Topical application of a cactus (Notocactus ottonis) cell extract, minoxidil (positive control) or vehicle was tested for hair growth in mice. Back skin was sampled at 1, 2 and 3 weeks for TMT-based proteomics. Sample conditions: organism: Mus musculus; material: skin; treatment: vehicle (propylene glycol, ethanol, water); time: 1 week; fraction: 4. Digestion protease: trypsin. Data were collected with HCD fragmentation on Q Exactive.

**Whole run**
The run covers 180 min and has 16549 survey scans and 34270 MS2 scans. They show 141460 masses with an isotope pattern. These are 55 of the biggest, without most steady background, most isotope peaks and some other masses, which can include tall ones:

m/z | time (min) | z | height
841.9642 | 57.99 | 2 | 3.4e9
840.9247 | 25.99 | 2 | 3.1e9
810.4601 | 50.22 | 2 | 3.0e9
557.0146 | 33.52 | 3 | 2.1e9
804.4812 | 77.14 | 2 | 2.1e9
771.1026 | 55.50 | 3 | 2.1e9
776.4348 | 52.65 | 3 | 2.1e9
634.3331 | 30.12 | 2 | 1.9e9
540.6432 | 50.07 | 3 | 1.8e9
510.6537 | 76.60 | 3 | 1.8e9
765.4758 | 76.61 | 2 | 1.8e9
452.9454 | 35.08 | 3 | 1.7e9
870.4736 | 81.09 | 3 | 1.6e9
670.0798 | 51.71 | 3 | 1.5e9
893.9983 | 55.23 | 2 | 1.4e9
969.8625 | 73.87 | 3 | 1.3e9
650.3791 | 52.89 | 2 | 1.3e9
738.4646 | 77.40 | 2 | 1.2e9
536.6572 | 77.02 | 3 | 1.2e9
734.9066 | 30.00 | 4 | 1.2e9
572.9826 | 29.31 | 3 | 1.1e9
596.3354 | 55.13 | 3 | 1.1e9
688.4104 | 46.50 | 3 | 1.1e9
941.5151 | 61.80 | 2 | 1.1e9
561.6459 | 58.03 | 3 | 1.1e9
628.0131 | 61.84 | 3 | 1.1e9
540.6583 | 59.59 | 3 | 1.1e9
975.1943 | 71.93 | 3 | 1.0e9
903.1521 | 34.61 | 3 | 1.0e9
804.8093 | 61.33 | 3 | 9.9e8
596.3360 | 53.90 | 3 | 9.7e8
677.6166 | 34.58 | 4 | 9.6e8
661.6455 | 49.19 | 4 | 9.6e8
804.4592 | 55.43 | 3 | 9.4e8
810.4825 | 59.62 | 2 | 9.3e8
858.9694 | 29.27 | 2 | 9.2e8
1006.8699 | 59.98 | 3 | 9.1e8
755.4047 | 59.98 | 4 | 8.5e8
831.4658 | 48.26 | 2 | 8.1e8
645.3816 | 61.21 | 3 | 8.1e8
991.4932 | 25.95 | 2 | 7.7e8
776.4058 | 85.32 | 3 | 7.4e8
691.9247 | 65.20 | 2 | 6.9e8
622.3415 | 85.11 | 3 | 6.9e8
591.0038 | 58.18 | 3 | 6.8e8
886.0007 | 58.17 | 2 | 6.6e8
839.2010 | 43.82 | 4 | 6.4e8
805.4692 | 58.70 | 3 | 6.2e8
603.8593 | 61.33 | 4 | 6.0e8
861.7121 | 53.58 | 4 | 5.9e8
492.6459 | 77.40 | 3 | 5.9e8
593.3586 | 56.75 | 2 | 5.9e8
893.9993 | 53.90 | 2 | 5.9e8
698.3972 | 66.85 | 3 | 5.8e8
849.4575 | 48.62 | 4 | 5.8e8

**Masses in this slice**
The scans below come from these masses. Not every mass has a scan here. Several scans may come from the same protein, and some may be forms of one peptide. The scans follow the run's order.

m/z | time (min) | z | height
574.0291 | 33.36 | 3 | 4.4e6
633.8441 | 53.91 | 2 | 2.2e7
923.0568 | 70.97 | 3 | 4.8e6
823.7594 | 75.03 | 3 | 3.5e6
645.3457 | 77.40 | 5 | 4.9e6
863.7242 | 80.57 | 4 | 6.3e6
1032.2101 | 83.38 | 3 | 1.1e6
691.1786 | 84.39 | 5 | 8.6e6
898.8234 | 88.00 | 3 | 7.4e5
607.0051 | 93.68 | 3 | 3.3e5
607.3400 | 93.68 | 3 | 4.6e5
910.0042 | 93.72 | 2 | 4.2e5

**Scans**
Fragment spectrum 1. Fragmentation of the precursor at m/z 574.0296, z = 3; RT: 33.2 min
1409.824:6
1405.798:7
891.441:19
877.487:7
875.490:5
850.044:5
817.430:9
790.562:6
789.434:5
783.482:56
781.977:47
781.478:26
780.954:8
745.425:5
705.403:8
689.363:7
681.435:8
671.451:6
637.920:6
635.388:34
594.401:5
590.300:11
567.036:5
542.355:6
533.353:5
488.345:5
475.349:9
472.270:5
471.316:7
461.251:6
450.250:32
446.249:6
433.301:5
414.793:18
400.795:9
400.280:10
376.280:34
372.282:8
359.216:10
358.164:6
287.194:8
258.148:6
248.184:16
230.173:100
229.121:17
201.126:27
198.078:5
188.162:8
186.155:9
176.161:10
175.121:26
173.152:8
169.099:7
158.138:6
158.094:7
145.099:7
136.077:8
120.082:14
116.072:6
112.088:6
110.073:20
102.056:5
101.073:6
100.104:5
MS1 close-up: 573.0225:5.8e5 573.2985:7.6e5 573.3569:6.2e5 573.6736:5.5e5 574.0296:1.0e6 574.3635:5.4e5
Top hit: [TMT6plex]-ESSGLNLGK[TMT6plex]K[TMT6plex]
Probability: 90%
Not ruled out: none
From: Myozenin-1 (Myoz1, Q9JK37, Mus musculus)
Peak annotations:
mz,ion
102.056,Imm-E
230.173,intact tag
359.216,b1
376.280,y1
446.249,b2
590.300,b4
594.401,y7^2
637.920,y8^2
681.435,y9^2
789.434,a6
790.562,y3
817.430,b6

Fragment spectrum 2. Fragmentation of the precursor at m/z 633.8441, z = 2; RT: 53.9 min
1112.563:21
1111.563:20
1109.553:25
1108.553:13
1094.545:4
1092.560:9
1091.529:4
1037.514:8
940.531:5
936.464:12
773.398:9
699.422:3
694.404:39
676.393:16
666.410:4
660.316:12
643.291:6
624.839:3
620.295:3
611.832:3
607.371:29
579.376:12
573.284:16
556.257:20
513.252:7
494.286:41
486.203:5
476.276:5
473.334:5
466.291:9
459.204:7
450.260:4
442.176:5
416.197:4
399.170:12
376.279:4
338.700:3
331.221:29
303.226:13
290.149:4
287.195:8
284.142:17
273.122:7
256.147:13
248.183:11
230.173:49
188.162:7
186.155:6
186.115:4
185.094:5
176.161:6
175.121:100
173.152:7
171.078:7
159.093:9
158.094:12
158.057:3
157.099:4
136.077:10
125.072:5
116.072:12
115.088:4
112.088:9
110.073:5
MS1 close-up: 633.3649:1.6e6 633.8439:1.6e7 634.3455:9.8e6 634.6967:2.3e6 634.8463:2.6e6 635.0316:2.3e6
Top hit: [TMT6plex]-TYISPWDR
Probability: 99%
Not ruled out: none
From: Myozenin-1 (Myoz1, Q9JK37, Mus musculus)
Peak annotations:
mz,ion
112.088,Imm-R-NH3
136.077,Imm-Y
157.099,internal-SP-CO
158.094,y1-NH3
159.093,Imm-W
175.121,y1
185.094,internal-SP
230.173,intact tag
256.147,internal-PW-CO
273.122,y2-NH3
284.142,internal-PW
290.149,y2
303.226,a1
331.221,b1
399.170,internal-PWD
459.204,y3-NH3
466.291,a2
476.276,b2-H2O
486.203,internal-SPWD
494.286,b2
556.257,y4-NH3
573.284,y4
579.376,a3
607.371,b3
624.839,parent-H2O^2
643.291,y5-NH3
660.316,y5
666.410,a4
676.393,b4-H2O
694.404,b4
773.398,y6
936.464,y7
1092.560,b7

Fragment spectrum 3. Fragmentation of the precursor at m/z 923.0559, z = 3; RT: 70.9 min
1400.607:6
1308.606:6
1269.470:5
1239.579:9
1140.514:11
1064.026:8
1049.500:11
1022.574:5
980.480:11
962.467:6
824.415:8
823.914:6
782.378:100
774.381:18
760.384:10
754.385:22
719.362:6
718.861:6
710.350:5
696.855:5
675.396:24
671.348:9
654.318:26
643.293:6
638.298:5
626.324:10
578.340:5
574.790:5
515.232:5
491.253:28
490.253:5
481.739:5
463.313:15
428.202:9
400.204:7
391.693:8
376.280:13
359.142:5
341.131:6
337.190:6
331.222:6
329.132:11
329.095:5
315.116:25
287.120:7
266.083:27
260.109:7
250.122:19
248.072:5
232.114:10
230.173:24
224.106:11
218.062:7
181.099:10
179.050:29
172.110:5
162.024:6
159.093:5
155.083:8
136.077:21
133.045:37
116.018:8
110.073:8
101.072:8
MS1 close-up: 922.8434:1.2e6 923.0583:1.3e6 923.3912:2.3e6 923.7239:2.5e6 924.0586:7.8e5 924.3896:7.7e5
Top hit: [TMT6plex]-TC[Carbamidomethyl]YQPTC[Carbamidomethyl]VC[Carbamidomethyl]VPGC[Carbamidomethyl]LSQGC[Carbamidomethyl]GSSC[Carbamidomethyl]
Probability: 90%
Not ruled out: none
From: Keratin associated protein 9-21 (Krtap9-21, A2A4M2, Mus musculus) (or a close relative)
Peak annotations:
mz,ion
101.072,Imm-Q
133.045,Imm-C(cam)
136.077,Imm-Y
179.050,y1
230.173,intact tag
248.072,y2-H2O
266.083,y2
315.116,internal-PGC[Carbamidomethyl]
331.222,b1
341.131,internal-PTC[Carbamidomethyl]-H2O
359.142,internal-PTC[Carbamidomethyl]
428.202,internal-PGC[Carbamidomethyl]L
491.253,b2
515.232,internal-PGC[Carbamidomethyl]LS
626.324,a3
643.293,internal-PGC[Carbamidomethyl]LSQ
654.318,b3
754.385,a4
782.378,b4
962.467,b6-H2O
980.480,b6
1140.514,b7
1239.579,b8
1269.470,y12

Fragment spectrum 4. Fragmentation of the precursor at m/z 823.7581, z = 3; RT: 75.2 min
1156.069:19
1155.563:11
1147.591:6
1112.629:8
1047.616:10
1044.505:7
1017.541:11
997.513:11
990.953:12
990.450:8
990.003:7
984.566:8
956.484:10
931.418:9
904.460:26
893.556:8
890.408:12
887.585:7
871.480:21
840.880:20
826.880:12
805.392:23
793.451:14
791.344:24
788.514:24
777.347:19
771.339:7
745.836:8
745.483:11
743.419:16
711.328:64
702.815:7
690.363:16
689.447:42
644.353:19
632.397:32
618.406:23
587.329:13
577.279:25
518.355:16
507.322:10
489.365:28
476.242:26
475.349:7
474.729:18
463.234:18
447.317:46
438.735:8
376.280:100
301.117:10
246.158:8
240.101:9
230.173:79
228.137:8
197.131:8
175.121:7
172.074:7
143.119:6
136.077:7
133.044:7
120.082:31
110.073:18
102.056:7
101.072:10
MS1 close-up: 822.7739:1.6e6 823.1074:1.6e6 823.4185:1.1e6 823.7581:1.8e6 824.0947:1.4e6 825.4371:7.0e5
Top hit: [TMT6plex]-ELDGVQLQFC[Carbamidomethyl]EQGTQMK[TMT6plex]
Probability: 90%
Not ruled out: none
From: Golgb1 protein (Golgb1, B2RWW2, Mus musculus)
Peak annotations:
mz,ion
101.072,Imm-Q
102.056,Imm-E
120.082,Imm-F
133.044,Imm-C(cam)
230.173,intact tag
376.280,y1
507.322,y2
587.329,b3
644.353,b4
743.419,b5
793.451,y5
871.480,b6
904.460,y13-H2O^2
984.566,b7
1112.629,b8
Likely co-fragmented peptide: [TMT6plex]-MDNSRDLNMDC[Carbamidomethyl]VVAEIK[TMT6plex] [z=3] - b2 476.242, y2 489.365, y3 618.406, y4 689.447, y5 788.514, y6 887.585, y7 1047.616

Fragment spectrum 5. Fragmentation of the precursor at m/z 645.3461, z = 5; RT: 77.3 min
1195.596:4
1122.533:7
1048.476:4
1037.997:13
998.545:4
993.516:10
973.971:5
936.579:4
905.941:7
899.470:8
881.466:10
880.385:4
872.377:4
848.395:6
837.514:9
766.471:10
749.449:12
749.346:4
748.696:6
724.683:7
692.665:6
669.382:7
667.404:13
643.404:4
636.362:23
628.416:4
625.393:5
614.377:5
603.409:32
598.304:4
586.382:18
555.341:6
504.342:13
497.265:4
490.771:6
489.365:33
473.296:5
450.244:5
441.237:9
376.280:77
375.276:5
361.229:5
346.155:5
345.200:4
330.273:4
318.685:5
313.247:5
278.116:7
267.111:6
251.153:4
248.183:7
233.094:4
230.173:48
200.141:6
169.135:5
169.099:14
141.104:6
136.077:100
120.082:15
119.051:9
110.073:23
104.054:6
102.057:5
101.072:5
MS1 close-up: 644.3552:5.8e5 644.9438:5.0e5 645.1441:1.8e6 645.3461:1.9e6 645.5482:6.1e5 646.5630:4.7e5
Top hit: YDK[TMT6plex]IEDMAMMTHLHEP[Oxidation]GVLYNLK[TMT6plex]
Probability: 80%
Not ruled out: other 20%
From: Myosin-8 (Myh8, P13542, Mus musculus), if the peptide is right
Peak annotations:
mz,ion
102.057,Imm-E
104.054,Imm-M
110.073,Imm-H
136.077,Imm-Y
230.173,intact tag
251.153,internal-HL
267.111,internal-HE
278.116,internal-YN
318.685,b3^2
376.280,y1
473.296,internal-DK[TMT6plex]
489.365,y2
497.265,b6^2
586.382,y3-NH3
598.304,b8^2
603.409,y3
636.362,b3
749.449,b4
766.471,y4
848.395,b12^2
993.516,b6
1037.997,b15^2
1195.596,b8

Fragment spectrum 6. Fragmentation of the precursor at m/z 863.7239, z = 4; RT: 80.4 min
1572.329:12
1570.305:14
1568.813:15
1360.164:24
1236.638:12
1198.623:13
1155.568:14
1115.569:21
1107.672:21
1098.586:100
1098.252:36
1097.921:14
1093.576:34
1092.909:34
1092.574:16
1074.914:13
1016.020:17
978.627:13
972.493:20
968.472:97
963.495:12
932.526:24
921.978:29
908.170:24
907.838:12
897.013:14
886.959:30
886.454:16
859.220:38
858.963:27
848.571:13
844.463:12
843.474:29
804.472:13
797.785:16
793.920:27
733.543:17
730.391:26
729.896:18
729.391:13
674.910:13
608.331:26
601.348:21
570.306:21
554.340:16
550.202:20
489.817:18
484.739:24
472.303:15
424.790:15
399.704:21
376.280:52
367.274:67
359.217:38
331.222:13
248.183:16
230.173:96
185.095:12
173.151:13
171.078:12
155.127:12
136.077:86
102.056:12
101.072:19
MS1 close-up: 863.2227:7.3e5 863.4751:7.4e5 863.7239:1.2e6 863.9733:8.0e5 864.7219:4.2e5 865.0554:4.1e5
Top hit: [TMT6plex]-ELEEISERLEEAGGATSAQVEM[Oxidation]NK[TMT6plex]K[TMT6plex]
Probability: 90%
Not ruled out: none
From: Myosin-8 (Myh8, P13542, Mus musculus)
Peak annotations:
mz,ion
101.072,Imm-Q
102.056,Imm-E
230.173,intact tag
331.222,a1
359.217,b1
367.274,y2^2
376.280,y1
472.303,b2
601.348,b3
608.331,b8^2
729.391,b10^2
729.896,b10^2+i
730.391,b4
733.543,y2
793.920,b11^2
843.474,b5
859.220,parent-H2O^4
886.454,b14^2
886.959,b14^2+i
908.170,y21^3
921.978,b15^2
963.495,b16-H2O^2
972.493,b16^2
1016.020,b17^2
1115.569,b19^2
1198.623,b8-NH3
1360.164,b23^2
1568.813,b11-H2O

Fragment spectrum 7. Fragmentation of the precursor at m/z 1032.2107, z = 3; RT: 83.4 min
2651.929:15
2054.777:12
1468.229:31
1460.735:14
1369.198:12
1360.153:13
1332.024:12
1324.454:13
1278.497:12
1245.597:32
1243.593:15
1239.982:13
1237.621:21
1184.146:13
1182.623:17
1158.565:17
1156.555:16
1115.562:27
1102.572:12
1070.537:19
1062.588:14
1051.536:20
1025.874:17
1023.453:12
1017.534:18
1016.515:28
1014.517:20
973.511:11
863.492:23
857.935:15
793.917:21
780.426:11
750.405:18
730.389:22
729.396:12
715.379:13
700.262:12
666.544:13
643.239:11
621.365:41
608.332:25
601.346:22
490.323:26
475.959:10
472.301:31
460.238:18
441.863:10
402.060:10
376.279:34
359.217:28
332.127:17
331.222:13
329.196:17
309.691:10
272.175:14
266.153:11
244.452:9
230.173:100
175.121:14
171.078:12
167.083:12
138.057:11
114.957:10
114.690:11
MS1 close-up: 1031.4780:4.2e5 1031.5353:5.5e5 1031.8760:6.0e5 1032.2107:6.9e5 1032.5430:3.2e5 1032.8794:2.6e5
Compared with scan 6, this peptide measures about 357.26 Da lighter. Shared peaks include scan 6's b3, b4, b8^2, b10^2, b11^2, b19^2, b23^2 and y1.
Top hit: [TMT6plex]-ELEEISERLEEAGGATSAQVEM[Oxidation]NK[TMT6plex]
Probability: 90%
Not ruled out: none
From: Myosin-8 (Myh8, P13542, Mus musculus)
Peak annotations:
mz,ion
230.173,intact tag
331.222,a1
359.217,b1
376.279,y1
472.301,b2
490.323,y2
601.346,b3
608.332,b8^2
729.396,b10^2
730.389,b4
793.917,b11^2
1051.536,b18^2
1115.562,b19^2
1360.153,b23^2

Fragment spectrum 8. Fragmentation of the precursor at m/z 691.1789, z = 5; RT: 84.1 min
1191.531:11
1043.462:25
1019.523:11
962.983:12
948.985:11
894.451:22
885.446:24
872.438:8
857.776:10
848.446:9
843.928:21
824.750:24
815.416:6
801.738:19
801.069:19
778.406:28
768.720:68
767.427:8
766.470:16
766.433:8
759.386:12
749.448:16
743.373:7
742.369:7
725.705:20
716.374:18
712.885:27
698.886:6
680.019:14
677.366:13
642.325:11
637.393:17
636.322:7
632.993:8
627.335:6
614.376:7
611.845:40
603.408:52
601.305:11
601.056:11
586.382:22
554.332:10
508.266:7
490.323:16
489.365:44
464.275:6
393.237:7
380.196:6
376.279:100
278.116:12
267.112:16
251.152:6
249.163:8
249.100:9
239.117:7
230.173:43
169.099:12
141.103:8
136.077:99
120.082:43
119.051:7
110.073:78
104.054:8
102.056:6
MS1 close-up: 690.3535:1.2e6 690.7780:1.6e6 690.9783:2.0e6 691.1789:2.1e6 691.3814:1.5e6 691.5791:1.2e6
Top hit: [TMT6plex]-YDK[TMT6plex]IEDMAMMTHLHEP[Oxidation]GVLYNLK[TMT6plex]
Probability: 75%
Not ruled out: [TMT6plex]-YDK[TMT6plex]IEDMAMMTHLH[Oxidation]EPGVLYNLK[TMT6plex] 15%
These differ only in where the modification sits.
From: Myosin-8 (Myh8, P13542, Mus musculus)
Peak annotations for the leading candidate:
mz,ion
102.056,Imm-E
104.054,Imm-M
110.073,Imm-H
136.077,Imm-Y
230.173,intact tag
239.117,internal-TH
249.100,internal-HE-H2O
251.152,internal-HL
267.112,internal-HE
278.116,internal-YN
376.279,y1
380.196,internal-LHE
393.237,b1
489.365,y2
508.266,b2
554.332,b5^2
586.382,y3-NH3
603.408,y3
611.845,b6^2
642.325,b12^3
677.366,b7^2
680.019,b13^3
712.885,b8^2
725.705,b14^3
749.448,y4-NH3
766.470,y4
768.720,b15^3
778.406,b9^2
843.928,b10^2
885.446,b11-H2O^2
894.451,b11^2
962.983,b12^2
1019.523,b13^2
Likely co-fragmented peptide: [TMT6plex]-YAYDGEDFIEFNK[TMT6plex] [z=3] - b2 464.275, y2 490.323, y3 637.393, b4 742.369, y4 766.433, b7 1043.462

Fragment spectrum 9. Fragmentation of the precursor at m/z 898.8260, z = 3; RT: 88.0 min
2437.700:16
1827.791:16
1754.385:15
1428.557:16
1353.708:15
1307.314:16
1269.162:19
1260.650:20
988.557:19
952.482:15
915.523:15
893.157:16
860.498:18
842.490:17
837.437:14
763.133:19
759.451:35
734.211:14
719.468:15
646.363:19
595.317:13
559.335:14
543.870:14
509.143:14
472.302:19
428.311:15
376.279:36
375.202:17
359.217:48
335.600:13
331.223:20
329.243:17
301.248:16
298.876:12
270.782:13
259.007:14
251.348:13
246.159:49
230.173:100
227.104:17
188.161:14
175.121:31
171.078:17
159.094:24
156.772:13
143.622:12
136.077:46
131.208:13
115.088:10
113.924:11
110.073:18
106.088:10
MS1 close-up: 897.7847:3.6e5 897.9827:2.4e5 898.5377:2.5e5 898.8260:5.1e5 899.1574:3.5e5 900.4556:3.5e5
Top hit: [TMT6plex]-EISSLTQLSEEVK[TMT6plex]ESAEEAR via the M+1 peak
Probability: 99%
Not ruled out: none
From: Golgb1 protein (Golgb1, B2RWW2, Mus musculus)
Peak annotations:
mz,ion
175.121,y1
230.173,intact tag
246.159,y2
331.223,a1
359.217,b1
375.202,y3
472.302,b2
559.335,b3
646.363,b4
759.451,b5
842.490,b6-H2O
860.498,b6
988.557,b7

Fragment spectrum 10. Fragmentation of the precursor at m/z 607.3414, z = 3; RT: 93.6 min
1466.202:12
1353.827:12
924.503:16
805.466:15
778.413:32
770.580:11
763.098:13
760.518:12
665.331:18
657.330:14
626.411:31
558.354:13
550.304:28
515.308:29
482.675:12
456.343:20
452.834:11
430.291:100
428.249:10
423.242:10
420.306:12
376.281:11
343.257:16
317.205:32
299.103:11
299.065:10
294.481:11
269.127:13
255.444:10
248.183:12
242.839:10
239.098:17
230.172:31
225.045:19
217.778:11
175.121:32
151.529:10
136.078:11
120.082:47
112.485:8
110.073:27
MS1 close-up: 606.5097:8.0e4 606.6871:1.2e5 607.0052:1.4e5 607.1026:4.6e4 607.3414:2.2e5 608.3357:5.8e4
Top hit: [TMT6plex]-SLPVNDSVLDVFER via the M+1 peak
Probability: 99%
Not ruled out: none
From: Complement component C8 gamma chain (C8g, Q8VCG4, Mus musculus)
Peak annotations:
mz,ion
120.082,Imm-F
175.121,y1
230.172,intact tag
317.205,b1
430.291,b2
550.304,y4
626.411,b4
665.331,y5
778.413,y6
924.503,b7-H2O

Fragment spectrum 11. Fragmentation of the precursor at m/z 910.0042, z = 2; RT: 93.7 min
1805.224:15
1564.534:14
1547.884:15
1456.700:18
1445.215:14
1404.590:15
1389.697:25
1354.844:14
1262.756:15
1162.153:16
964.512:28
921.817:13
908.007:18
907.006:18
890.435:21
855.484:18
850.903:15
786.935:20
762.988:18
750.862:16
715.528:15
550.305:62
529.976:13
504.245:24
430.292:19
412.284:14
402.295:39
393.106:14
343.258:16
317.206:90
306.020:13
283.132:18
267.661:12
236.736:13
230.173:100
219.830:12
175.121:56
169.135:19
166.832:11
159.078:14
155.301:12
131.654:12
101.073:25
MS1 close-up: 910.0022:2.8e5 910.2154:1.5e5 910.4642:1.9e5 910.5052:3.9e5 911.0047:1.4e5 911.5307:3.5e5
Top hit: [TMT6plex]-SLPVNDSVLDVFER
Probability: 90%
Not ruled out: none
From: Complement component C8 gamma chain (C8g, Q8VCG4, Mus musculus)
Peak annotations:
mz,ion
175.121,y1
230.173,intact tag
317.206,b1
402.295,a2
412.284,b2-H2O
430.292,b2
550.305,y4
855.484,b6
964.512,y8
1389.697,y12

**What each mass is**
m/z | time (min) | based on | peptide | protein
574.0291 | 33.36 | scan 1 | [TMT6plex]-ESSGLNLGK[TMT6plex]K[TMT6plex] | Myoz1
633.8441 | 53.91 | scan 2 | [TMT6plex]-TYISPWDR | Myoz1
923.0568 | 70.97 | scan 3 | [TMT6plex]-TC[Carbamidomethyl]YQPTC[Carbamidomethyl]VC[Carbamidomethyl]VPGC[Carbamidomethyl]LSQGC[Carbamidomethyl]GSSC[Carbamidomethyl] | Krtap9-21 (or a close relative)
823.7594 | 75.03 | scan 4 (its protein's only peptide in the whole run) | [TMT6plex]-ELDGVQLQFC[Carbamidomethyl]EQGTQMK[TMT6plex] | Golgb1 (rests on one peptide)
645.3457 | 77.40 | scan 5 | YDK[TMT6plex]IEDMAMMTHLHEP[Oxidation]GVLYNLK[TMT6plex] (uncertain) | Myh8, if the peptide is right
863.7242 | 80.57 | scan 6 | [TMT6plex]-ELEEISERLEEAGGATSAQVEM[Oxidation]NK[TMT6plex]K[TMT6plex] | Myh8
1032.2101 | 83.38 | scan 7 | [TMT6plex]-ELEEISERLEEAGGATSAQVEM[Oxidation]NK[TMT6plex] | Myh8
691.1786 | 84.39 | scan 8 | [TMT6plex]-YDK[TMT6plex]IEDMAMMTHLHEP[Oxidation]GVLYNLK[TMT6plex] (site uncertain) | Myh8
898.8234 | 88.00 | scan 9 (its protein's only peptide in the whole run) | [TMT6plex]-EISSLTQLSEEVK[TMT6plex]ESAEEAR via the M+1 peak | Golgb1 (rests on one peptide)
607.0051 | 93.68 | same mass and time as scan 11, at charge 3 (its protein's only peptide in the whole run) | [TMT6plex]-SLPVNDSVLDVFER | C8g (rests on one peptide)
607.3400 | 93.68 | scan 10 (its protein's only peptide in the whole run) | [TMT6plex]-SLPVNDSVLDVFER via the M+1 peak | C8g (rests on one peptide)
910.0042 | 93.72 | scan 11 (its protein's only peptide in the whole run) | [TMT6plex]-SLPVNDSVLDVFER | C8g (rests on one peptide)

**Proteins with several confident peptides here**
- Scans 1 and 2: 2 peptides of Myozenin-1 (Myoz1, Q9JK37, Mus musculus). These scans cover residues 28-37 and 180-187 of its 296 residues.
- Scans 4 and 9: 2 peptides of Golgb1 protein (Golgb1, B2RWW2, Mus musculus). These scans cover residues 718-737 and 819-835 of its 3238 residues.
- Scans 6, 7 and 8: 3 peptides of Myosin-8 (Myh8, P13542, Mus musculus). These scans cover residues 87-109 and 1145-1169 of its 1937 residues. Scan 5 may belong here too.